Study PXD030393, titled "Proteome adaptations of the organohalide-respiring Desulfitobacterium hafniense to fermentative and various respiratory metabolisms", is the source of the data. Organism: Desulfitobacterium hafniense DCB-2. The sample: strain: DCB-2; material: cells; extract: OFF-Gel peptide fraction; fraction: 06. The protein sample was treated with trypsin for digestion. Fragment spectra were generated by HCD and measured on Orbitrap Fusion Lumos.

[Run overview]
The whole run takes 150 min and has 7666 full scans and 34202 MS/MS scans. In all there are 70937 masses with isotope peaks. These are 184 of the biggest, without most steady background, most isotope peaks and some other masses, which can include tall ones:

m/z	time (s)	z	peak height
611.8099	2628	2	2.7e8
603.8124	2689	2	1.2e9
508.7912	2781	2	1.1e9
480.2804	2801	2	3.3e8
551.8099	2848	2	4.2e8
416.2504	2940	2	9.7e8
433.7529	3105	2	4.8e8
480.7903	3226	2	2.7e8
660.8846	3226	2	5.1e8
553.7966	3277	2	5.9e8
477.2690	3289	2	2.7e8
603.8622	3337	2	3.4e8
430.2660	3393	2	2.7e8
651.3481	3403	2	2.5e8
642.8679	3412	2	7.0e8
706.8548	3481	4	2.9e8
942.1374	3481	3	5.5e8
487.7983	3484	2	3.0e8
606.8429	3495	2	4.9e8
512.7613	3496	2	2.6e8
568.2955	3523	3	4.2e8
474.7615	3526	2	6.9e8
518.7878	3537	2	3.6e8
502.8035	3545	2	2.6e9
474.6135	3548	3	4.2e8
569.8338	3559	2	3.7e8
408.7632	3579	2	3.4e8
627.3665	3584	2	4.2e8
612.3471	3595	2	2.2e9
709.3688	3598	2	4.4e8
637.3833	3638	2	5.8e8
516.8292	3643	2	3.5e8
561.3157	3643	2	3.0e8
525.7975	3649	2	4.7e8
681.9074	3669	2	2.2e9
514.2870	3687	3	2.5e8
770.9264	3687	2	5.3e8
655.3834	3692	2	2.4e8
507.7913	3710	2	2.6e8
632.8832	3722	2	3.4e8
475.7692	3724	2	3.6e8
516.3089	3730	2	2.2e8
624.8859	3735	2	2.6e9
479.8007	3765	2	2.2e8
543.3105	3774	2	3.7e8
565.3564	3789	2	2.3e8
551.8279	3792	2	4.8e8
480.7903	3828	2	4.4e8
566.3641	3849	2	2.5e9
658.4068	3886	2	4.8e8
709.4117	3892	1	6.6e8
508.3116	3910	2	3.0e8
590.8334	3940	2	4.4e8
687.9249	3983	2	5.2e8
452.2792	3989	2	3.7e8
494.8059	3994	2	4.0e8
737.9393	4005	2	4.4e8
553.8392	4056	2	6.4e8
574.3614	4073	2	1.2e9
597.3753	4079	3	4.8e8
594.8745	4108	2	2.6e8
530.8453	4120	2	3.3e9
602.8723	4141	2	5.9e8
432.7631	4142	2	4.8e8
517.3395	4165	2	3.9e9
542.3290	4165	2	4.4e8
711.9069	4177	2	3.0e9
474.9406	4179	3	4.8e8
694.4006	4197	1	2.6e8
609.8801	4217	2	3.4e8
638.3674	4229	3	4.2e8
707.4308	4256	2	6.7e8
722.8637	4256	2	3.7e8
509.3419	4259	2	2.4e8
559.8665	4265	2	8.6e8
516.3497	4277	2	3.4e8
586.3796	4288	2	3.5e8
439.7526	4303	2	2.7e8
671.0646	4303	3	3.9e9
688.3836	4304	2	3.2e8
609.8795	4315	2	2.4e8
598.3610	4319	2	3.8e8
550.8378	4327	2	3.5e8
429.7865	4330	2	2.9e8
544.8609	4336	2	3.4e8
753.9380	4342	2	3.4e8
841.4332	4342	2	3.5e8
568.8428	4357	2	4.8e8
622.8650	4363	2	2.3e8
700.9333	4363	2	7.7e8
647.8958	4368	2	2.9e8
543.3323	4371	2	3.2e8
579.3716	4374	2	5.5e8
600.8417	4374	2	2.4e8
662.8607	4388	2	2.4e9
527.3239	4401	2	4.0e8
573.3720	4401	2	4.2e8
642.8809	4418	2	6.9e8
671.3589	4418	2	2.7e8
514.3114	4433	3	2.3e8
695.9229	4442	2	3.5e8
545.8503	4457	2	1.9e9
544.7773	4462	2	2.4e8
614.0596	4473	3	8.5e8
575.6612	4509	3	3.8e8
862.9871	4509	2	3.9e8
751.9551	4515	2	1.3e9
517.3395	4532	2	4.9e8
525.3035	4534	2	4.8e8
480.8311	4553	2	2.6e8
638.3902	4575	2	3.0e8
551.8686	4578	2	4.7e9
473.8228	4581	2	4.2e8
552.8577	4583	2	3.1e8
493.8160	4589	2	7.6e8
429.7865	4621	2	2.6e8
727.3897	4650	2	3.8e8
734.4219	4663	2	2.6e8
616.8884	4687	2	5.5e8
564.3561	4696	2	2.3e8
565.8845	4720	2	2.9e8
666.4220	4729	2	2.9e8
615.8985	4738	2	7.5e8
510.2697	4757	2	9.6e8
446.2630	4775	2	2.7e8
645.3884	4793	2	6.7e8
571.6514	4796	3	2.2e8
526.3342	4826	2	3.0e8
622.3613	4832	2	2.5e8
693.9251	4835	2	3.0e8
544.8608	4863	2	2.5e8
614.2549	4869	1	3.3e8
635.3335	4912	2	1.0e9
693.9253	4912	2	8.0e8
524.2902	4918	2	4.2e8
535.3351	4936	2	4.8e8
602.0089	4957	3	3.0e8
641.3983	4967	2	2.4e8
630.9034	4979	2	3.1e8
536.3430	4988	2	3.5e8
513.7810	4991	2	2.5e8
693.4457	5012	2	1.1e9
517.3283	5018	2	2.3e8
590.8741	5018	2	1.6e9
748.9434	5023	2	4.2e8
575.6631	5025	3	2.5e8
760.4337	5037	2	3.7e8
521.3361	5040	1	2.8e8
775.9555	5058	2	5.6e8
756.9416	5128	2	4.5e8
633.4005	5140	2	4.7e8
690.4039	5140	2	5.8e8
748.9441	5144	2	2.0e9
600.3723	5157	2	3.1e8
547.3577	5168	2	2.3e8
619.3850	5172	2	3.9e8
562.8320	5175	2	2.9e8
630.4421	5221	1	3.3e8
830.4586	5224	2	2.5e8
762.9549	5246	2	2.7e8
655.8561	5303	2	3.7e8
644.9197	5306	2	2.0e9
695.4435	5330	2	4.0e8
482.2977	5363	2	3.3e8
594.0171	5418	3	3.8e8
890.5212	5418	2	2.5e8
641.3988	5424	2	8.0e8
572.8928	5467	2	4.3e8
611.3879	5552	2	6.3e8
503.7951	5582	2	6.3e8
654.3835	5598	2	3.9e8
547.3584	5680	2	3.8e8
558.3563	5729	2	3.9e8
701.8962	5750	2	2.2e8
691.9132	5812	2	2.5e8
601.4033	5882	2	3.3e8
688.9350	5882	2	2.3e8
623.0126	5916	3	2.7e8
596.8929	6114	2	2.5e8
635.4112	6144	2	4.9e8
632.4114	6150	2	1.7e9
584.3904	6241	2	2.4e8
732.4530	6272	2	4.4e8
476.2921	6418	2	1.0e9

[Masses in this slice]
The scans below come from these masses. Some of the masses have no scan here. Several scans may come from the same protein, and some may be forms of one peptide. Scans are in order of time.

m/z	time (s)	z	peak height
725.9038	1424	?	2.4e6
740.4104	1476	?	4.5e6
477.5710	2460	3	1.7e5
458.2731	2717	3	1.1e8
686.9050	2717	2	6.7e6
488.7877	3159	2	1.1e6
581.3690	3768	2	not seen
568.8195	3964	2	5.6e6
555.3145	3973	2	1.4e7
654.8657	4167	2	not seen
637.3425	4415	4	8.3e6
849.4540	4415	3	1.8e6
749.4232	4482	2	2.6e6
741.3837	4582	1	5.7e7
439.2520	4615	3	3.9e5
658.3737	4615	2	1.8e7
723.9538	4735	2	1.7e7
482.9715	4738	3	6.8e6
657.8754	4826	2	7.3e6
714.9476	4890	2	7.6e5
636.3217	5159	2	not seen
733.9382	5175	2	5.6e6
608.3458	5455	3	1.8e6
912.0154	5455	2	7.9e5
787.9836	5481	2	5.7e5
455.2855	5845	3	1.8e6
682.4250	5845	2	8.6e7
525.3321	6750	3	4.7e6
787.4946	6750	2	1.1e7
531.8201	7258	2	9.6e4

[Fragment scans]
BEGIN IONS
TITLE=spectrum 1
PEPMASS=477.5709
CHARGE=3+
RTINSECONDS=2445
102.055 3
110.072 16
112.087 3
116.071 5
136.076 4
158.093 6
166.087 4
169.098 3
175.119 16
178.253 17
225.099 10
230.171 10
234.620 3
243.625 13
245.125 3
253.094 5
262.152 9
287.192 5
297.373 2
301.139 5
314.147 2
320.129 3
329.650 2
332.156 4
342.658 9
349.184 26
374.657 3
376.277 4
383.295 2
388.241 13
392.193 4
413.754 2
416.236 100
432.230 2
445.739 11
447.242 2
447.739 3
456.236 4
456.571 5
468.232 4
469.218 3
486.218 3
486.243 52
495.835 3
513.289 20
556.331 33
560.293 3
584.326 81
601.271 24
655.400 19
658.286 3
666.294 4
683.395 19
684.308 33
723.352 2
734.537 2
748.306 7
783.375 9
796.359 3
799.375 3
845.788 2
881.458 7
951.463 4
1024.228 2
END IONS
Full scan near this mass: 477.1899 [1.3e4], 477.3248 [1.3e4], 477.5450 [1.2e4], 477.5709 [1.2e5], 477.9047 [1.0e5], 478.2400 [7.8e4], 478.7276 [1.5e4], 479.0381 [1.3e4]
Best hit: [TMT6plex]-GEPAVM[Oxidation]DHSSR, 99%
From: Septum site-determining protein MinD (Dhaf_4346, B8FUT1)
Matched peaks: E immonium (102.06), H immonium (110.07), R-NH3 immonium (112.09), y1-NH3 (158.09), PA internal (169.10), y1 (175.12), HS internal (225.10), cleaved tag (230.17), y4-H2O++ (234.62), y4++ (243.63), y2-NH3 (245.13), DH internal (253.09), y2 (262.15), b1 (287.19), y5++ (301.14), y3-NH3 (332.16), y6-CH4SO++ (342.66), y3 (349.18), y6++ (374.66), a2 (388.24), b2 (416.24), p-CH4SO+++ (456.24), p-CH4SO+++ isotope (456.57), y4-H2O (468.23), y4-NH3 (469.22), y4 (486.24), b3 (513.29), a4 (556.33), b4 (584.33), y5 (601.27), a5 (655.40), b5 (683.40), y6-CH4SO (684.31), y6 (748.31), y7-CH4SO (783.38), b7-CH4SO (881.46), y9-CH4SO (951.46)

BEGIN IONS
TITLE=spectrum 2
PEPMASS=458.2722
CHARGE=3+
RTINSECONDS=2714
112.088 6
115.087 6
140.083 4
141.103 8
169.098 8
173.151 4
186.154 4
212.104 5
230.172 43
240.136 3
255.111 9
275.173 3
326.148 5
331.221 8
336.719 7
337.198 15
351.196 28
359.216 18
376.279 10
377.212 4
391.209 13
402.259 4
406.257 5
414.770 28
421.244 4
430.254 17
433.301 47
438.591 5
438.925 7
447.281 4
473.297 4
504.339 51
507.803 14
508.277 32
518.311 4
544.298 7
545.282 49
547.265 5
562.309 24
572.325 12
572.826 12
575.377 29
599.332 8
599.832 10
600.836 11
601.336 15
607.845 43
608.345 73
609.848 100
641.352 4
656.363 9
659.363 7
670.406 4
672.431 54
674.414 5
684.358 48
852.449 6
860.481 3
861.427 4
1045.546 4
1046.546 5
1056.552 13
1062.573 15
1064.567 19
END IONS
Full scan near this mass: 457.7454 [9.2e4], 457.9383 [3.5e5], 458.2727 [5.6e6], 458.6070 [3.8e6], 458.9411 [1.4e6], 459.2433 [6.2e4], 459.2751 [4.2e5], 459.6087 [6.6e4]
Best hit: [TMT6plex]-EADRPAAGK[TMT6plex], 99%
From: DUF1330 domain-containing protein (Dhaf_0517, B8FUT8)
Matched peaks: R-NH3 immonium (112.09), PA-CO internal (141.10), PA internal (169.10), cleaved tag (230.17), PAA internal (240.14), a1 (331.22), y5++ (336.72), b4++ (351.20), b1 (359.22), y1 (376.28), b5-NH3++ (391.21), a2 (402.26), y6-NH3++ (406.26), y6++ (414.77), b2 (430.25), y2 (433.30), y3 (504.34), y8++ (507.80), b3 (545.28), y4 (575.38), y5 (672.43), b4-NH3 (684.36), b6-NH3 (852.45)

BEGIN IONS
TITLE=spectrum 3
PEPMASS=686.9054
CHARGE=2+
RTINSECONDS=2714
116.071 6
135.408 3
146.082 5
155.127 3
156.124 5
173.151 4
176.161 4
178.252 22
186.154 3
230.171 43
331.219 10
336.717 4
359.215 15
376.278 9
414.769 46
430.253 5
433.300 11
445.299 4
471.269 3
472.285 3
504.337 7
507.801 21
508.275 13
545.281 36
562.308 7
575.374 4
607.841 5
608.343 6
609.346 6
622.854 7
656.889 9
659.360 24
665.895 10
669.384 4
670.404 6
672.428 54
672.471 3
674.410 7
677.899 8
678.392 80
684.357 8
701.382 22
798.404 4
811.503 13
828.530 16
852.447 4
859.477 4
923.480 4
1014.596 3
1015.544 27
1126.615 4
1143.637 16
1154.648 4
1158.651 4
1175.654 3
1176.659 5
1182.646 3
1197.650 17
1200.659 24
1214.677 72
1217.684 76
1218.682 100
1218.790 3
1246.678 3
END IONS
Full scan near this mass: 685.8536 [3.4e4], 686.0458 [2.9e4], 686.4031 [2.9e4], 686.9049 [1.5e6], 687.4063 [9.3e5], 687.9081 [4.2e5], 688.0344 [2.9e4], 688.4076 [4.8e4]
The same neutral mass as scan 2, in a different charge state and at about the same time. The peaks in common include scan 2's y1, y2, y3, y4, y5, y5++, y6++ and y8++.
Best hit: [TMT6plex]-EADRPAAGK[TMT6plex], 99%
From: DUF1330 domain-containing protein (Dhaf_0517, B8FUT8)
Matched peaks: cleaved tag (230.17), a1 (331.22), y5++ (336.72), b1 (359.22), y1 (376.28), y6++ (414.77), b2 (430.25), y2 (433.30), y7++ (472.29), y3 (504.34), y8++ (507.80), b3 (545.28), y4 (575.37), y5 (672.43), p-H2O++ (677.90), p-NH3++ (678.39), b4-NH3 (684.36), b4 (701.38), y6-NH3 (811.50), y6 (828.53), b6-NH3 (852.45), b7-NH3 (923.48), y8 (1014.60)

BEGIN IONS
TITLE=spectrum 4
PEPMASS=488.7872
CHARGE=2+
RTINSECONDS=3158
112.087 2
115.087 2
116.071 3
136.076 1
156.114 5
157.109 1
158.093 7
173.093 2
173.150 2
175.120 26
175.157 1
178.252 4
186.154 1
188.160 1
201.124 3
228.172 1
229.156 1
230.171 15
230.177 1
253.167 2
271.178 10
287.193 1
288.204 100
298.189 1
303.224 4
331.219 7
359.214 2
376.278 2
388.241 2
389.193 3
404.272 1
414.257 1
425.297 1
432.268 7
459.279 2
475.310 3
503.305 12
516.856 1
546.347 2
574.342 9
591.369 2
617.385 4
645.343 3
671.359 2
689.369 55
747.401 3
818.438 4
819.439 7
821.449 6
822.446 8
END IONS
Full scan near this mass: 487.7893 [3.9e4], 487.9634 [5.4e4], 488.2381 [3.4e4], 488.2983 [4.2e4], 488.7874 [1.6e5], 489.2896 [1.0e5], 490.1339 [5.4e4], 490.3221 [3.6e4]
Best hit: [TMT6plex]-TTAADLR, 99%
From: AMP-dependent synthetase/ligase domain-containing protein (Dhaf_3140, B8G0A2)
Matched peaks: R-NH3 immonium (112.09), y1-H2O (157.11), y1-NH3 (158.09), TA internal (173.09), y1 (175.12), cleaved tag (230.17), y2-NH3 (271.18), y2 (288.20), a1 (303.22), b1 (331.22), a2 (404.27), b2-H2O (414.26), b2 (432.27), a3 (475.31), b3 (503.31), a4 (546.35), b4 (574.34), b5-H2O (671.36), b5 (689.37)

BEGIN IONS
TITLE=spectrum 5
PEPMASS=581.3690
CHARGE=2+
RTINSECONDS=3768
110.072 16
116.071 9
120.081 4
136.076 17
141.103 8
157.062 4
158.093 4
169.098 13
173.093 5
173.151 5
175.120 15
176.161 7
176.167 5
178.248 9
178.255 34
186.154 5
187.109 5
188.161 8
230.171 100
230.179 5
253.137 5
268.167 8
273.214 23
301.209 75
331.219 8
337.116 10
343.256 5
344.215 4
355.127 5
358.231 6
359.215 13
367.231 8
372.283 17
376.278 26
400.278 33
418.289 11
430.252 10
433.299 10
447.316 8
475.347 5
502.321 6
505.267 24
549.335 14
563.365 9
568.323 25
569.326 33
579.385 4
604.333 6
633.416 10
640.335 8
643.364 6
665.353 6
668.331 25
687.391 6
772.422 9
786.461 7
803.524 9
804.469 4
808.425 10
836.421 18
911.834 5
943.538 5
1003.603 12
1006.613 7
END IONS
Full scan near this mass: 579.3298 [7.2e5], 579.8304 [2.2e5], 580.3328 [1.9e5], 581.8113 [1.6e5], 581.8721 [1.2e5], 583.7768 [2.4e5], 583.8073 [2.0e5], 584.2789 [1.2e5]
Best hit: [TMT6plex]-EAVSAVK[TMT6plex], 45%
From: Transcriptional repressor, CopY family (Dhaf_3788, B8FRP4), if the peptide is right
Matched peaks: cleaved tag (230.17), a1 (331.22), y5-NH3++ (358.23), b1 (359.22), y1 (376.28), b2 (430.25), y2 (475.35), y4 (633.42), b5 (687.39), b6 (786.46), y6 (803.52)

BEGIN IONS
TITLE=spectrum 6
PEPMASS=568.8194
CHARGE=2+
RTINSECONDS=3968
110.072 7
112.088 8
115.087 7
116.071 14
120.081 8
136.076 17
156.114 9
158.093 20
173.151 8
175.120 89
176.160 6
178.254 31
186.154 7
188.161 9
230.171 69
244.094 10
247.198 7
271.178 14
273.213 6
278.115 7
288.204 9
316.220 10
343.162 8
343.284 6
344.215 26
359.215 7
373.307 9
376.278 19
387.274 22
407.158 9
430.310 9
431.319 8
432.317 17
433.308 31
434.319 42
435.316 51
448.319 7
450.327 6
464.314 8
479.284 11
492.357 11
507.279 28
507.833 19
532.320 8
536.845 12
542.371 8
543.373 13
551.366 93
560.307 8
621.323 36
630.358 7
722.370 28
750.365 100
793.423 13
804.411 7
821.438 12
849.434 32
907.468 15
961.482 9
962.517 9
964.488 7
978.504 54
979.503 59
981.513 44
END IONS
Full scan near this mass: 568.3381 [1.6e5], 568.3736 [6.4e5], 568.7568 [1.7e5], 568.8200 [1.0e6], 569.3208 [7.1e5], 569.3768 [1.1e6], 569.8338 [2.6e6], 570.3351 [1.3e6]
Best hit: [TMT6plex]-NYNEVLR, 99%
From: Antitoxin (Dhaf_3301, B8G2G9)
Matched peaks: R-NH3 immonium (112.09), Y immonium (136.08), y1-NH3 (158.09), y1 (175.12), cleaved tag (230.17), y2-NH3 (271.18), y2 (288.20), a1 (316.22), NEV internal (343.16), b1 (344.22), y3 (387.27), YNE internal (407.16), a2 (479.28), b2 (507.28), p-NH3++ (560.31), b3 (621.32), y5 (630.36), a4 (722.37), b4 (750.37), y6 (793.42), a5 (821.44), b5 (849.43), b6 (962.52)

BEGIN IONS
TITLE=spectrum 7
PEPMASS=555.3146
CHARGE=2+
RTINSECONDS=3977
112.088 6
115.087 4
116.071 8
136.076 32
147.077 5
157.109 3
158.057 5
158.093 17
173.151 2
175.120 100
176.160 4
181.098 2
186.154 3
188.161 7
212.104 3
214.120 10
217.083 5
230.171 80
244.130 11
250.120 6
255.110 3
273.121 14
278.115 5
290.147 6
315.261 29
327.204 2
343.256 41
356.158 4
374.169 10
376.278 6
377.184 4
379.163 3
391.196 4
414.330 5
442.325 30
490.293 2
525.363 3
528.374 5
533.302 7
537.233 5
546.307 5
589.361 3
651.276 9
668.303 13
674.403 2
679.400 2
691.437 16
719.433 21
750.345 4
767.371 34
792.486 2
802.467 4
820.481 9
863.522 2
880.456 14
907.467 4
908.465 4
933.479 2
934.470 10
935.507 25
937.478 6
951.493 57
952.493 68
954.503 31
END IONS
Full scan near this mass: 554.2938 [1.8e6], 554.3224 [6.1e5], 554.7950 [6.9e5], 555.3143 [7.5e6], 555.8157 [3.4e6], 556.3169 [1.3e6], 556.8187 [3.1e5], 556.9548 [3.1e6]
Best hit: [TMT6plex]-IVNYTDR, 95%
From: Transcriptional regulator, GntR family (Dhaf_1338, B8G276)
Matched peaks: R-NH3 immonium (112.09), Y immonium (136.08), y1-H2O (157.11), y1-NH3 (158.09), y1 (175.12), VN internal (214.12), TD internal (217.08), cleaved tag (230.17), NY-CO internal (250.12), y2-NH3 (273.12), NY internal (278.12), y2 (290.15), a1 (315.26), b1 (343.26), y3-NH3 (374.17), VNY internal (377.18), NYT internal (379.16), y3 (391.20), a2 (414.33), b2 (442.33), a3 (528.37), y4-NH3 (537.23), p-H2O++ (546.31), y5-NH3 (651.28), y5 (668.30), a4 (691.44), b4 (719.43), y6-NH3 (750.35), y6 (767.37), a5 (792.49), b5-H2O (802.47), b5 (820.48), b6 (935.51)

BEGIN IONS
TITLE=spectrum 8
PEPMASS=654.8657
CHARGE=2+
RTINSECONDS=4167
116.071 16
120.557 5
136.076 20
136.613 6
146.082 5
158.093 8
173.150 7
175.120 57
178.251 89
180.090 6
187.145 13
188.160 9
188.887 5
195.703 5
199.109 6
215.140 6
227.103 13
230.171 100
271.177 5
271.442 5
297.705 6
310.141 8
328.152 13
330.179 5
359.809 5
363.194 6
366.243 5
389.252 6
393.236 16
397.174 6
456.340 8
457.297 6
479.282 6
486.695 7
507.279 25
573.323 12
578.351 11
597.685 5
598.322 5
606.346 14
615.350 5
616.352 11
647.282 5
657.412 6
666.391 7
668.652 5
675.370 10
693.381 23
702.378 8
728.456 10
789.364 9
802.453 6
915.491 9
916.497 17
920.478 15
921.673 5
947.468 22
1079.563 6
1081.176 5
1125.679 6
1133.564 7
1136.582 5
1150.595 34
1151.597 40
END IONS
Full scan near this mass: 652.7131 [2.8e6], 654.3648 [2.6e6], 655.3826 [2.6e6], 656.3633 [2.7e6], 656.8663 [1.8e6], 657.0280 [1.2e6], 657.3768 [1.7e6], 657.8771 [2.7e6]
Best hit: [TMT6plex]-YNVSPETIR at M+1, 99%
From: Transcriptional regulator, GntR family (Dhaf_1338, B8G276)
Matched peaks: Y immonium (136.08), y1-NH3 (158.09), y1 (175.12), cleaved tag (230.17), y2-NH3 (271.18), PET-H2O internal (310.14), PET internal (328.15), y3 (389.25), b1 (393.24), a2 (479.28), b2 (507.28), a3 (578.35), y5-NH3 (598.32), b3 (606.35), y5 (615.35), y5 isotope (616.35), b4-H2O (675.37), b4 (693.38), y6 (702.38), y8 (915.49), y8 isotope (916.50)

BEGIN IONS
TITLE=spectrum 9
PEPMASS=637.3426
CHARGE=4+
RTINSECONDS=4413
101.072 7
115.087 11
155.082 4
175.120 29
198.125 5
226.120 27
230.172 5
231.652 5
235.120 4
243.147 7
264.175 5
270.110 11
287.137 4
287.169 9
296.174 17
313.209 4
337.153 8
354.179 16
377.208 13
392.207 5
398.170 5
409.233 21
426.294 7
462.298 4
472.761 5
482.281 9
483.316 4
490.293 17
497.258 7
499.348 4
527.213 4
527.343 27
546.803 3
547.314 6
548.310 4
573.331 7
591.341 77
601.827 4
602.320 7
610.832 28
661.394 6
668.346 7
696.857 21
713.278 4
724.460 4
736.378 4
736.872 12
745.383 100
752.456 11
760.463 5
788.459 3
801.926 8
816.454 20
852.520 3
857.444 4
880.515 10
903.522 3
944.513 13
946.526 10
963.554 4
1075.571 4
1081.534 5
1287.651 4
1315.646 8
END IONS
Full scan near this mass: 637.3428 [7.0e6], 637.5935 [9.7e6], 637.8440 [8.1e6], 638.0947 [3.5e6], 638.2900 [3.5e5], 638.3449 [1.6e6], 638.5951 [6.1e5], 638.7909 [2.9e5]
Best hit: [TMT6plex]-M[Oxidation]ITPQQLPGDQEGEVLRPHR, 99%
From: Holliday junction branch migration complex subunit RuvB (ruvB, B8FQV5)
Matched peaks: Q immonium (101.07), PG internal (155.08), y1 (175.12), PQ-CO internal (198.13), PQ internal (226.12), cleaved tag (230.17), PH internal (235.12), PGD internal (270.11), PQQ internal (354.18), b1 (377.21), y3-NH3 (392.21), PGDQ internal (398.17), y3 (409.23), b2-CH4SO (426.29), a2 (462.30), y8++ (482.28), b2 (490.29), y13+++ (497.26), PGDQE internal (527.21), b3-CH4SO (527.34), y9++ (546.80), y4-NH3 (548.31), b3-H2O (573.33), b3 (591.34), y10-H2O++ (601.83), y10-NH3++ (602.32), y10++ (610.83), y5-NH3 (661.39), y11++ (668.35), y12++ (696.86), y13-H2O++ (736.38), y13-NH3++ (736.87), y13++ (745.38), b5-CH4SO (752.46), y6-NH3 (760.46), a5 (788.46), y14++ (801.93), b5 (816.45), y15-NH3++ (857.44), b6-CH4SO (880.52), b6 (944.51), y8-NH3 (946.53), y8 (963.55), y9-NH3 (1075.57)

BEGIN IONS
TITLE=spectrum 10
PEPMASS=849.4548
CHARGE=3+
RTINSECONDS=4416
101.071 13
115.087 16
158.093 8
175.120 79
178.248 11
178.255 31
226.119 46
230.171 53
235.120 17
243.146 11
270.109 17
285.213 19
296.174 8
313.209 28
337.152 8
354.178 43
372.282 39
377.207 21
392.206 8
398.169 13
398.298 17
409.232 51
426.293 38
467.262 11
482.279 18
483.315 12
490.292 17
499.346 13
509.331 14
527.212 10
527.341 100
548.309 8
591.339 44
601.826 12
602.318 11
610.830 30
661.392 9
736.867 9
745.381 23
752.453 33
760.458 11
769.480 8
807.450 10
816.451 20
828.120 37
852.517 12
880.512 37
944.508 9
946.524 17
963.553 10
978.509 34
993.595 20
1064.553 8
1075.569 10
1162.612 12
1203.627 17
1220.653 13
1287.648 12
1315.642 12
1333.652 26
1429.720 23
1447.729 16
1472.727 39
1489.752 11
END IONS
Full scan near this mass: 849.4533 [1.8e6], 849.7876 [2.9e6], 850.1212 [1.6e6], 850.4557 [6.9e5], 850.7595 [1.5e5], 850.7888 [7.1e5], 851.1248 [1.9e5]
The same neutral mass as scan 9, at another charge and at about the same time. Recurring here: scan 9's b5, b6, y1, y3, y8, y8++, y10++ and y13++.
Best hit: [TMT6plex]-M[Oxidation]ITPQQLPGDQEGEVLRPHR, 99%
From: Holliday junction branch migration complex subunit RuvB (ruvB, B8FQV5)
Matched peaks: Q immonium (101.07), y1-NH3 (158.09), y1 (175.12), cleaved tag (230.17), PGD internal (270.11), PQQ internal (354.18), b1 (377.21), y3-NH3 (392.21), PGDQ internal (398.17), y3 (409.23), b2-CH4SO (426.29), PQQL internal (467.26), y8++ (482.28), b2 (490.29), PGDQE internal (527.21), b3-CH4SO (527.34), y4-NH3 (548.31), b3 (591.34), y10-H2O++ (601.83), y10-NH3++ (602.32), y10++ (610.83), y5-NH3 (661.39), y13-NH3++ (736.87), y13++ (745.38), b5-CH4SO (752.45), y6-NH3 (760.46), b5 (816.45), p-CH4SO+++ (828.12), b6-CH4SO (880.51), b6 (944.51), y8-NH3 (946.52), y8 (963.55), y17++ (978.51), b7-CH4SO (993.60), y9-NH3 (1075.57), y10-NH3 (1203.63), y10 (1220.65), y13-NH3 (1472.73), y13 (1489.75)

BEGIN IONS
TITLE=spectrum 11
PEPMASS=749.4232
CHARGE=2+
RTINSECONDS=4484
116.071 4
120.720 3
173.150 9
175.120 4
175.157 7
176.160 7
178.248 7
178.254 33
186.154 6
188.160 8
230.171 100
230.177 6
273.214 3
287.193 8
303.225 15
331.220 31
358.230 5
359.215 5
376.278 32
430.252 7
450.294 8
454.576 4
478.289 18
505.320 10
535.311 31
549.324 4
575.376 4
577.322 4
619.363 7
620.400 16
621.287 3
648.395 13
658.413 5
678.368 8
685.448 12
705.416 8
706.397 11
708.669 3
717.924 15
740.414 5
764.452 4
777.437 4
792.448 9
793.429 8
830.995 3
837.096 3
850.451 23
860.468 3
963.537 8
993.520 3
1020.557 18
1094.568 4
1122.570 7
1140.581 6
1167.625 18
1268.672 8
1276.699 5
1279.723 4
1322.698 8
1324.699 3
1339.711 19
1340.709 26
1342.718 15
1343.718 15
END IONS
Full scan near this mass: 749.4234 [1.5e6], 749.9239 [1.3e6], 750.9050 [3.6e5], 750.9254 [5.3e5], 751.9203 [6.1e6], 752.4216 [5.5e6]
Best hit: [TMT6plex]-TFGIGSSNEK[TMT6plex], 99%
From: ABC transporter related (Dhaf_4551, B8FWQ4)
Matched peaks: cleaved tag (230.17), a1 (303.23), b1 (331.22), y1 (376.28), a2 (450.29), b2 (478.29), y2 (505.32), b3 (535.31), y3 (619.36), a4 (620.40), b4 (648.40), b5 (705.42), y4 (706.40), p-H2O++ (740.41), a6 (764.45), b6 (792.45), y5 (793.43), y6 (850.45), y7 (963.54), b8 (993.52), y8 (1020.56), a9 (1094.57), b9 (1122.57), y9 (1167.63)

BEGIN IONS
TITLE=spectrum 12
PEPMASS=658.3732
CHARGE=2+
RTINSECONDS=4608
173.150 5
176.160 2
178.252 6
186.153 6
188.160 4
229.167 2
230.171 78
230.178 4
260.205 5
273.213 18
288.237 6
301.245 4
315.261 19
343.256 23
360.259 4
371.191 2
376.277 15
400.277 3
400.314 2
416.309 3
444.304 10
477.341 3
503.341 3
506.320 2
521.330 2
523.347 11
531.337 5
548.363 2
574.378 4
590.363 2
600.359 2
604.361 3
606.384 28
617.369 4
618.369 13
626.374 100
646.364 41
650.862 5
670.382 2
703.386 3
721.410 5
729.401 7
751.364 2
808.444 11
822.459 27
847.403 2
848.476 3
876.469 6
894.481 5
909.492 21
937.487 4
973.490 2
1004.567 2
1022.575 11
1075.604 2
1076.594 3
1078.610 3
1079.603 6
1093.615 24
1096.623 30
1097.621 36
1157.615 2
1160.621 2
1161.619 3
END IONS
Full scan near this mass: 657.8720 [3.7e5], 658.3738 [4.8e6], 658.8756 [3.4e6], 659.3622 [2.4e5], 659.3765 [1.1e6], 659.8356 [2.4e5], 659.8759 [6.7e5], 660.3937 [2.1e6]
Best hit: [TMT6plex]-LTSDM[Oxidation]FK[TMT6plex], 99%
From: DUF1330 domain-containing protein (Dhaf_0517, B8FUT8)
Matched peaks: cleaved tag (230.17), a1 (315.26), b1 (343.26), y1 (376.28), a2 (416.31), b2 (444.30), a3 (503.34), y2-NH3 (506.32), y2 (523.35), b3 (531.34), y3-CH4SO (606.38), a4 (618.37), p-CH4SO++ (626.37), b4 (646.36), y3 (670.38), y4-CH4SO (721.41), b5-CH4SO (729.40), y5-CH4SO (808.44), b6-CH4SO (876.47), y6-CH4SO (909.49), y6 (973.49)

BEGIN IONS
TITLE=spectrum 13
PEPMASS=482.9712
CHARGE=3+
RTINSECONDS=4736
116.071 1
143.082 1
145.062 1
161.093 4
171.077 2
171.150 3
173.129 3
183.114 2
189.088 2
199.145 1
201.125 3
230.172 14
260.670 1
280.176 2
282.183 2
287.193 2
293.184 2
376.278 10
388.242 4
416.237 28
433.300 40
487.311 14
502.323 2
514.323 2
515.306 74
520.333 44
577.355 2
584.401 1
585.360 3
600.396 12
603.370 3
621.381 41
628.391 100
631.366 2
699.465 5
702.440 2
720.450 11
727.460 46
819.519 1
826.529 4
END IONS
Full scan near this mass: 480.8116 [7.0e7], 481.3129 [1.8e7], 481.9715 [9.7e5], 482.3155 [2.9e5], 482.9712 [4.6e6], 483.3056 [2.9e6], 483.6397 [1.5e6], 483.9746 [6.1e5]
Best hit: [TMT6plex]-GEVIVVTSGK[TMT6plex], 99%
From: Septum site-determining protein MinD (Dhaf_4346, B8FUT1)
Matched peaks: SG internal (145.06), TS-CO internal (161.09), TS-H2O internal (171.08), VV-CO internal (171.15), VT-CO internal (173.13), VT-H2O internal (183.11), TS internal (189.09), VV internal (199.15), VT internal (201.13), cleaved tag (230.17), y3++ (260.67), b1 (287.19), y1 (376.28), a2 (388.24), b2 (416.24), y2 (433.30), a3 (487.31), y3-H2O (502.32), b3 (515.31), y3 (520.33), a4 (600.40), y4-H2O (603.37), y4 (621.38), b4 (628.39), a5 (699.47), y5-H2O (702.44), y5 (720.45), b5 (727.46), y6 (819.52), b6 (826.53)

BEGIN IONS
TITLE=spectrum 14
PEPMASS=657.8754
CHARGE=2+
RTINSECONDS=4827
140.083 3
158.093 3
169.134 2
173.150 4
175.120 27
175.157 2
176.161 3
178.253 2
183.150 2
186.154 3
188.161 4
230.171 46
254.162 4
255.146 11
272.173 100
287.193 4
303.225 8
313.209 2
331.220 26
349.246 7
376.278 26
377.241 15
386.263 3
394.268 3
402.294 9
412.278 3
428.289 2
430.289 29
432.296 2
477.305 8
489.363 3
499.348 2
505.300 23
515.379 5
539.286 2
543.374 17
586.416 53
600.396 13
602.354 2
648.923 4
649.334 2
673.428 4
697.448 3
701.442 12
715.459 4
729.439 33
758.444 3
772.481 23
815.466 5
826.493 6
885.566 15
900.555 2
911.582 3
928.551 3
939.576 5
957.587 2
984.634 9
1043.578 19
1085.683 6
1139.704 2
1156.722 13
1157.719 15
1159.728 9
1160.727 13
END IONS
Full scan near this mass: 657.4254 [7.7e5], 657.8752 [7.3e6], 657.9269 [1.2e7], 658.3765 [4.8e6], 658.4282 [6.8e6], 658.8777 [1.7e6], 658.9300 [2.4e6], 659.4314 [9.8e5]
Best hit: [TMT6plex]-FQPVGGIDPR, 99%
From: Peptidase M42 family protein (Dhaf_2767, B8FX72)
Matched peaks: y1-NH3 (158.09), y1 (175.12), cleaved tag (230.17), y2-H2O (254.16), y2-NH3 (255.15), y2 (272.17), a1 (349.25), b1 (377.24), a2 (477.31), b2 (505.30), PVGGID internal (539.29), b3 (602.35), b5 (758.44), b6 (815.47), a7 (900.56), b7 (928.55), b8 (1043.58)
Likely interfering peptide: [TMT6plex]-TVIGEPIK[TMT6plex]/2 at m/z 657.93, with y1 (376.28), b2 (430.29), y2 (489.36), b3 (543.37), y3 (586.42), b4 (600.40), y4 (715.46), b5 (729.44), y5 (772.48), b6 (826.49), y6 (885.57), b7 (939.58), y7 (984.63)

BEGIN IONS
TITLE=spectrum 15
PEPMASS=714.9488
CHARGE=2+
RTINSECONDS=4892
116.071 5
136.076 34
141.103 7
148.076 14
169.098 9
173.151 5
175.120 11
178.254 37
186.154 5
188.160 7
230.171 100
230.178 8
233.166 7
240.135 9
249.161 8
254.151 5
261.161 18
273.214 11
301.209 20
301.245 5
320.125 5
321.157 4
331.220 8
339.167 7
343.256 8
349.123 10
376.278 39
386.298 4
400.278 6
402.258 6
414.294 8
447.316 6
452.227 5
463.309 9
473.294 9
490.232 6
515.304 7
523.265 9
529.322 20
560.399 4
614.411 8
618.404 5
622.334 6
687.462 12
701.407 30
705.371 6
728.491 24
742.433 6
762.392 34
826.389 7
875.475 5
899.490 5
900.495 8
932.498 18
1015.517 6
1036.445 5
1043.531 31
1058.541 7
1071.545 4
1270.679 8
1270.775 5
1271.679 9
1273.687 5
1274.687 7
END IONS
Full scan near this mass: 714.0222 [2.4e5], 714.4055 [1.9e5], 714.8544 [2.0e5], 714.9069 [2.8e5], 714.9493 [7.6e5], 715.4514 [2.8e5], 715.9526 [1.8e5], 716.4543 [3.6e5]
Best hit: [TMT6plex]-TAALDPAIAK[TMT6plex], 99%
From: ABC transporter related (Dhaf_4551, B8FWQ4)
Matched peaks: cleaved tag (230.17), b1 (331.22), y1 (376.28), b2 (402.26), y2 (447.32), b3 (473.29), y3 (560.40), y4-NH3 (614.41), b5 (701.41), y5 (728.49)

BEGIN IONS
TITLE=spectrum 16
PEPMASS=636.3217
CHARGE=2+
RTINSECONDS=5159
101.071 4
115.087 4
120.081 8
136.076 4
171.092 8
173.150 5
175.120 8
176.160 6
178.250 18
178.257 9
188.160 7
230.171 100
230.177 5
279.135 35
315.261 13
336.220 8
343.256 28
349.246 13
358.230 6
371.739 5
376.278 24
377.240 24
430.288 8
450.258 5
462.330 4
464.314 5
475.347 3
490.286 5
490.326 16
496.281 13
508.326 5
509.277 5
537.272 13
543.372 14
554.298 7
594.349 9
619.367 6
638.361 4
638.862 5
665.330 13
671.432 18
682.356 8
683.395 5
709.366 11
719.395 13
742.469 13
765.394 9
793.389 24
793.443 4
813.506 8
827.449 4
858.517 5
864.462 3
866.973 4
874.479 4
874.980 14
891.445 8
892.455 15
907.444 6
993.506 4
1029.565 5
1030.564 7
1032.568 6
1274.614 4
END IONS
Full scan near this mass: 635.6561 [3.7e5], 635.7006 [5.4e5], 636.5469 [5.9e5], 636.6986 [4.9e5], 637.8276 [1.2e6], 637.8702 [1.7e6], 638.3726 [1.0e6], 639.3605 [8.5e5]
Best hit: [TMT6plex]-FC[Carbamidomethyl]QQVTPY, 98%
From: Lipid II isoglutaminyl synthase (glutamine-hydrolyzing) subunit MurT (murT, B8G283)
Matched peaks: Q immonium (101.07), F immonium (120.08), Y immonium (136.08), cleaved tag (230.17), y2 (279.14), a1 (349.25), b1 (377.24), a2 (509.28), b2 (537.27), b3 (665.33), a4 (765.39), b4 (793.39), a5 (864.46), b5 (892.46), b6 (993.51)

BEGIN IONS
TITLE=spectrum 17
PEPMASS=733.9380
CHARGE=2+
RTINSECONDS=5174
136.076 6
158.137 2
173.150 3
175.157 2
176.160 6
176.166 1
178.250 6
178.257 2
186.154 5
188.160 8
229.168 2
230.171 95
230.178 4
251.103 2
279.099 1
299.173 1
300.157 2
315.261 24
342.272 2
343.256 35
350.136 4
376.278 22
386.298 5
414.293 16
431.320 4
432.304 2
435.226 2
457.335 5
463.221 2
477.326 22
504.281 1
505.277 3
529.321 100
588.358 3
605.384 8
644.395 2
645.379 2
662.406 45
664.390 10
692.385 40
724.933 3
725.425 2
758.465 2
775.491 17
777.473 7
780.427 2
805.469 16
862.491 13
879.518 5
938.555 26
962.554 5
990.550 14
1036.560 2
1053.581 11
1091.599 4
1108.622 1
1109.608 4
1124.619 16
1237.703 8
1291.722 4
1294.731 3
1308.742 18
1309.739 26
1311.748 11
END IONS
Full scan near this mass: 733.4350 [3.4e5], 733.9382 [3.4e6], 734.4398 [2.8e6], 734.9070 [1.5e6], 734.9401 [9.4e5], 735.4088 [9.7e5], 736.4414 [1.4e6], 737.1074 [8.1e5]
Best hit: [TMT6plex]-LADYIGQTK[TMT6plex], 99%
From: Holliday junction branch migration complex subunit RuvB (ruvB, B8FQV5)
Matched peaks: Y immonium (136.08), cleaved tag (230.17), DY-CO internal (251.10), DY internal (279.10), IGQ internal (299.17), a1 (315.26), b1 (343.26), ADY internal (350.14), y1 (376.28), a2 (386.30), b2 (414.29), ADYI internal (463.22), y2 (477.33), b3 (529.32), y3-NH3 (588.36), y3 (605.38), y4-H2O (644.40), y4-NH3 (645.38), y4 (662.41), a4 (664.39), b4 (692.39), p-H2O++ (724.93), p-NH3++ (725.43), y5-NH3 (758.47), y5 (775.49), a5 (777.47), b5 (805.47), b6 (862.49), y6 (938.56), a7 (962.55), b7 (990.55), y7-NH3 (1036.56), y7 (1053.58), b8 (1091.60), y8 (1124.62)

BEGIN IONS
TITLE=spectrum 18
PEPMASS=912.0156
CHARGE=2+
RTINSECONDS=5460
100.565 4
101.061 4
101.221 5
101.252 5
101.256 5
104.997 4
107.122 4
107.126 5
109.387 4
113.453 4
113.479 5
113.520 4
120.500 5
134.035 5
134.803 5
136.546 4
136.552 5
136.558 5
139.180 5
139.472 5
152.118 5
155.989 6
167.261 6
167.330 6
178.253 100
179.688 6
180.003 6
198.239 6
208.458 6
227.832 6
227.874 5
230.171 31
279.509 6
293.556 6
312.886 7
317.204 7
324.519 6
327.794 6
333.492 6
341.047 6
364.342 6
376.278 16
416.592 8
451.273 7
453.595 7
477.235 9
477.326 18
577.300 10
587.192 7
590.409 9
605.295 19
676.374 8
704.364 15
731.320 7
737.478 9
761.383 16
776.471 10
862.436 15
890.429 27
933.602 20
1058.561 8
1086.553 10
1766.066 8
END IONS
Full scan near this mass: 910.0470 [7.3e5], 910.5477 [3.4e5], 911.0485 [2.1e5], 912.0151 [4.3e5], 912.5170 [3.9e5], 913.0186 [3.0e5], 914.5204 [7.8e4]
Best hit: [TMT6plex]-SC[Carbamidomethyl]QVGEPVFLTK[TMT6plex], 99%
From: Antitoxin (Dhaf_3301, B8G2G9)
Matched peaks: cleaved tag (230.17), b1 (317.20), y1 (376.28), b2 (477.24), y2 (477.33), a3 (577.30), y3 (590.41), b3 (605.30), b4 (704.36), y4 (737.48), b5 (761.38), a6 (862.44), b6 (890.43), y6 (933.60), a8 (1058.56), b8 (1086.55)

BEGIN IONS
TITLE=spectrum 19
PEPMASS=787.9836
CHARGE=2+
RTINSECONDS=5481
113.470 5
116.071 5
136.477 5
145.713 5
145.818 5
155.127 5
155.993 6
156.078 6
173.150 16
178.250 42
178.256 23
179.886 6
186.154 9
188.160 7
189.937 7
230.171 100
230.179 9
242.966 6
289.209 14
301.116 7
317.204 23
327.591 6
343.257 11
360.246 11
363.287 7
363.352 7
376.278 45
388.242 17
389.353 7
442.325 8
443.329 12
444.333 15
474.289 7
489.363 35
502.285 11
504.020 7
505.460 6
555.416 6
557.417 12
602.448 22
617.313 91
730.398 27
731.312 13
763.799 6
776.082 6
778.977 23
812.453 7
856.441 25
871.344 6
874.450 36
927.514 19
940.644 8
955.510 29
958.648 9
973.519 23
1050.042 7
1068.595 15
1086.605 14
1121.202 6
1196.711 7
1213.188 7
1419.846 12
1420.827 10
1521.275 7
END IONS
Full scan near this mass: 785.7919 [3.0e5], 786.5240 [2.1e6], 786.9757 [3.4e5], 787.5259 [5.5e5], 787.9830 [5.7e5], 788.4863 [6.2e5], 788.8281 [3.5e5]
Best hit: no confident match

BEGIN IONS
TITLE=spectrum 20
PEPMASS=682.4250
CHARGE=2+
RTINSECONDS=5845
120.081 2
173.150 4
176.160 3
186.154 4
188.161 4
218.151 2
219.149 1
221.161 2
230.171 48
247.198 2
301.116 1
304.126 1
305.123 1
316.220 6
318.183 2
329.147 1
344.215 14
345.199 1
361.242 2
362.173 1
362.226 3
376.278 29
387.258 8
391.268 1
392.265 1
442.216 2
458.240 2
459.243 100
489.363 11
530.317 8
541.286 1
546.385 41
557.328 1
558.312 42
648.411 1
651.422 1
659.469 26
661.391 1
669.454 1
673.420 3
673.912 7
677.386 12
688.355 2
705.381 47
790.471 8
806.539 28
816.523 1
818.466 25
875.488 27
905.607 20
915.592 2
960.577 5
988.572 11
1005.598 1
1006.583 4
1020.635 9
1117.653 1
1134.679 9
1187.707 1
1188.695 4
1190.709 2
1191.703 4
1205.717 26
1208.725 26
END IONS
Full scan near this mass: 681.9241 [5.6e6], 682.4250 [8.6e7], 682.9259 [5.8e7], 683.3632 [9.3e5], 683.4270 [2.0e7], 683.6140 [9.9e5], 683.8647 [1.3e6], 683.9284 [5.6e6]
Best hit: [TMT6plex]-NDVFLGLK[TMT6plex], 99%
From: DUF1330 domain-containing protein (Dhaf_0517, B8FUT8)
Matched peaks: F immonium (120.08), cleaved tag (230.17), a1 (316.22), FLG internal (318.18), b1 (344.22), DVF internal (362.17), y1 (376.28), b2-NH3 (442.22), b2 (459.24), y2 (489.36), a3 (530.32), b3-NH3 (541.29), y3 (546.39), b3 (558.31), y4 (659.47), p-H2O++ (673.42), p-NH3++ (673.91), a4 (677.39), b4-NH3 (688.36), b4 (705.38), a5 (790.47), y5 (806.54), b5 (818.47), b6 (875.49), y6 (905.61), a7 (960.58), b7 (988.57), y7 (1020.64)

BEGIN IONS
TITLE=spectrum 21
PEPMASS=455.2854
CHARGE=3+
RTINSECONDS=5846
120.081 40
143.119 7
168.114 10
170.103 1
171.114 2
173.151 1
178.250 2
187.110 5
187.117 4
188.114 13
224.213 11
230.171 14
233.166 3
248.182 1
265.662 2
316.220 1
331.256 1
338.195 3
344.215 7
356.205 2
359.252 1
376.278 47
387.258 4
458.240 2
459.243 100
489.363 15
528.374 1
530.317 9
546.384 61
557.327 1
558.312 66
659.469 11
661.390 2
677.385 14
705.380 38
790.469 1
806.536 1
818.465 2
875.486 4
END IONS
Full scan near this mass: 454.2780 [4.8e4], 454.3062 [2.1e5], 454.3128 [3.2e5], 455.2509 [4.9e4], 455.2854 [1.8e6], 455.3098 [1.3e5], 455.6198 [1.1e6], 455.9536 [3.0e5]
Same neutral mass as scan 20, in a different charge state and at about the same time. The peaks in common include that scan's b4, b5, b6, y1, y2, y3, y4 and y5.
Best hit: [TMT6plex]-NDVFLGLK[TMT6plex], 99%
From: DUF1330 domain-containing protein (Dhaf_0517, B8FUT8)
Matched peaks: F immonium (120.08), LG-CO internal (143.12), LG internal (171.11), cleaved tag (230.17), a1 (316.22), b1 (344.22), y1-NH3 (359.25), y1 (376.28), b2 (459.24), y2 (489.36), y3-H2O (528.37), a3 (530.32), y3 (546.38), b3 (558.31), y4 (659.47), a4 (677.39), b4 (705.38), a5 (790.47), y5 (806.54), b5 (818.47), b6 (875.49)

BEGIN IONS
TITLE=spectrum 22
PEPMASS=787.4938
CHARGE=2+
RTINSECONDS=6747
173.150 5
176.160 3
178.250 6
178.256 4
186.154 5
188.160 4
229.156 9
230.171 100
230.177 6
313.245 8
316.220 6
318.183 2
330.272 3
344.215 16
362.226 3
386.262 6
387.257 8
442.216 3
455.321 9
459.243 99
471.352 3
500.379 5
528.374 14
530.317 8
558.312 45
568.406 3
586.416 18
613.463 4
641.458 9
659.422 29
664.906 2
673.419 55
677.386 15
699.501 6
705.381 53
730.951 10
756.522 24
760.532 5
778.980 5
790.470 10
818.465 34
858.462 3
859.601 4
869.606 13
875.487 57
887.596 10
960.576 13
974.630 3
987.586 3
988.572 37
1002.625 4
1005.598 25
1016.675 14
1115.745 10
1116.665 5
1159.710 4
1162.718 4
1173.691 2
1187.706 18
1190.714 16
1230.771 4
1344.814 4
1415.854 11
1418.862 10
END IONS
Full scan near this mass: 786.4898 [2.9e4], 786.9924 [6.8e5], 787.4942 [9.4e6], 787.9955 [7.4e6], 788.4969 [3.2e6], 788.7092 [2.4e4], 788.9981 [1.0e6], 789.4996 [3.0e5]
Compared with scan 20, this peptide measures about 210.14 Da heavier. The peaks in common include scan 20's b1, b2, b3, b4, b5, b6 and b7. Moved by the same mass: scan 20's y1 to 586.42 (y3 here), y2 to 699.50 (y4 here), y3 to 756.52 (y5 here), y4 to 869.61 (y6 here), y5 to 1016.68 (y7 here).
Best hit: [TMT6plex]-NDVFLGLK[TMT6plex]PL, 99%
From: DUF1330 domain-containing protein (Dhaf_0517, B8FUT8)
Matched peaks: y2 (229.16), cleaved tag (230.17), a1 (316.22), FLG internal (318.18), b1 (344.22), b2-NH3 (442.22), K[TMT6plex]P internal (455.32), b2 (459.24), LK[TMT6plex] internal (471.35), GLK[TMT6plex] internal (528.37), a3 (530.32), b3 (558.31), y3-H2O (568.41), y3 (586.42), LGLK[TMT6plex] internal (641.46), b8-NH3++ (664.91), b8++ (673.42), a4 (677.39), y4 (699.50), b4 (705.38), y5 (756.52), p-NH3++ (778.98), a5 (790.47), b5 (818.47), b6-NH3 (858.46), y6 (869.61), b6 (875.49), a7 (960.58), b7 (988.57), y7 (1016.68), y8 (1115.75), y9 (1230.77)

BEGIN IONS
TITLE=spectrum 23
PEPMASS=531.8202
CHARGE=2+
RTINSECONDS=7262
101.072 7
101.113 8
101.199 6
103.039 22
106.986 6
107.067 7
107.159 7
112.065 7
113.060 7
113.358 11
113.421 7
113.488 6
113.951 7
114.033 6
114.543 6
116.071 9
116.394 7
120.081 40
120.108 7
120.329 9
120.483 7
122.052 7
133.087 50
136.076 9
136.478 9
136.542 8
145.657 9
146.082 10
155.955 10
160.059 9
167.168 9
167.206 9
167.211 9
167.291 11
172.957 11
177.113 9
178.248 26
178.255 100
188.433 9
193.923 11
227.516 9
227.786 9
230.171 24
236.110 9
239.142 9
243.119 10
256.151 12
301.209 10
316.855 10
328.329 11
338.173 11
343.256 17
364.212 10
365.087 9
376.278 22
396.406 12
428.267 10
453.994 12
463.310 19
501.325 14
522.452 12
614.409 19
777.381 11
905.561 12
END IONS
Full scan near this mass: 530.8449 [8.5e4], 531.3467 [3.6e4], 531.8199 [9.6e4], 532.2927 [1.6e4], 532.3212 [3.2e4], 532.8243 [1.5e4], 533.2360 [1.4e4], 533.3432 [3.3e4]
Best hit: no peptide assigned

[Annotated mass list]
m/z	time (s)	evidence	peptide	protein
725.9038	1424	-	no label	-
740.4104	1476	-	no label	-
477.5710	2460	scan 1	[TMT6plex]-GEPAVM[Oxidation]DHSSR	Septum site-determining protein MinD (B8FUT1)
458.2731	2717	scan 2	[TMT6plex]-EADRPAAGK[TMT6plex]	DUF1330 domain-containing protein (B8FUT8)
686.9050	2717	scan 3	[TMT6plex]-EADRPAAGK[TMT6plex]	DUF1330 domain-containing protein (B8FUT8)
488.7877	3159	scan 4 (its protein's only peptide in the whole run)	[TMT6plex]-TTAADLR	AMP-dependent synthetase/ligase domain-containing protein (B8G0A2) (rests on one peptide)
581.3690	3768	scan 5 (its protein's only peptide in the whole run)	[TMT6plex]-EAVSAVK[TMT6plex] (only a guess)	Transcriptional repressor, CopY family (B8FRP4), if the peptide is right (rests on one peptide)
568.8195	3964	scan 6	[TMT6plex]-NYNEVLR	Antitoxin (B8G2G9)
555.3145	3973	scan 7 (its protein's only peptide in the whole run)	[TMT6plex]-IVNYTDR	Transcriptional regulator, GntR family (B8G276) (rests on one peptide)
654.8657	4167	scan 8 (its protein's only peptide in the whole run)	[TMT6plex]-YNVSPETIR at M+1	Transcriptional regulator, GntR family (B8G276) (rests on one peptide)
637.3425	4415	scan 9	[TMT6plex]-M[Oxidation]ITPQQLPGDQEGEVLRPHR	ruvB
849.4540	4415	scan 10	[TMT6plex]-M[Oxidation]ITPQQLPGDQEGEVLRPHR	ruvB
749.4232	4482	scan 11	[TMT6plex]-TFGIGSSNEK[TMT6plex]	ABC transporter related (B8FWQ4)
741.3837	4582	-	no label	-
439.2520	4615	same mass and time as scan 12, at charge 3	[TMT6plex]-LTSDM[Oxidation]FK[TMT6plex]	DUF1330 domain-containing protein (B8FUT8)
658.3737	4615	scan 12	[TMT6plex]-LTSDM[Oxidation]FK[TMT6plex]	DUF1330 domain-containing protein (B8FUT8)
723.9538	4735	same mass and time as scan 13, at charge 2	[TMT6plex]-GEVIVVTSGK[TMT6plex]	Septum site-determining protein MinD (B8FUT1)
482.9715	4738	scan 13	[TMT6plex]-GEVIVVTSGK[TMT6plex]	Septum site-determining protein MinD (B8FUT1)
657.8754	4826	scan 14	[TMT6plex]-FQPVGGIDPR	Peptidase M42 family protein (B8FX72)
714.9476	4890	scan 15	[TMT6plex]-TAALDPAIAK[TMT6plex]	ABC transporter related (B8FWQ4)
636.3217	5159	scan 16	[TMT6plex]-FC[Carbamidomethyl]QQVTPY	murT
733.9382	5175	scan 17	[TMT6plex]-LADYIGQTK[TMT6plex]	ruvB
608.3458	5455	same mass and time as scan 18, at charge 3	[TMT6plex]-SC[Carbamidomethyl]QVGEPVFLTK[TMT6plex]	Antitoxin (B8G2G9)
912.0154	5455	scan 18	[TMT6plex]-SC[Carbamidomethyl]QVGEPVFLTK[TMT6plex]	Antitoxin (B8G2G9)
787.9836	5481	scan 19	no label	-
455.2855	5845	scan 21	[TMT6plex]-NDVFLGLK[TMT6plex]	DUF1330 domain-containing protein (B8FUT8)
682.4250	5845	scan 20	[TMT6plex]-NDVFLGLK[TMT6plex]	DUF1330 domain-containing protein (B8FUT8)
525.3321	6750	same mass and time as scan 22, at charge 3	[TMT6plex]-NDVFLGLK[TMT6plex]PL	DUF1330 domain-containing protein (B8FUT8)
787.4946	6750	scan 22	[TMT6plex]-NDVFLGLK[TMT6plex]PL	DUF1330 domain-containing protein (B8FUT8)
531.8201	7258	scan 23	no label	-

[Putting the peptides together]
- Scans 1 and 13: 2 peptides of Septum site-determining protein MinD (Dhaf_4346, B8FUT1). These scans cover residues 2-11 and 215-225 of its 264 residues.
- Scans 2, 3, 12, 20, 21 and 22: 4 peptides of DUF1330 domain-containing protein (Dhaf_0517, B8FUT8). These scans cover residues 15-23 and 67-83 of its 96 residues.
- Scans 6 and 18: 2 peptides of Antitoxin (Dhaf_3301, B8G2G9). These scans cover residues 12-30 of its 82 residues.
- Scans 7 and 8: 2 peptides of Transcriptional regulator, GntR family (Dhaf_1338, B8G276). These scans cover residues 39-47 and 116-122 of its 201 residues.
- Scans 9, 10 and 17: 2 peptides of Holliday junction branch migration complex subunit RuvB (ruvB, B8FQV5). These scans cover residues 5-33 of its 348 residues.
- Scans 11 and 15: 2 peptides of ABC transporter related (Dhaf_4551, B8FWQ4). These scans cover residues 10-19 and 176-185 of its 264 residues.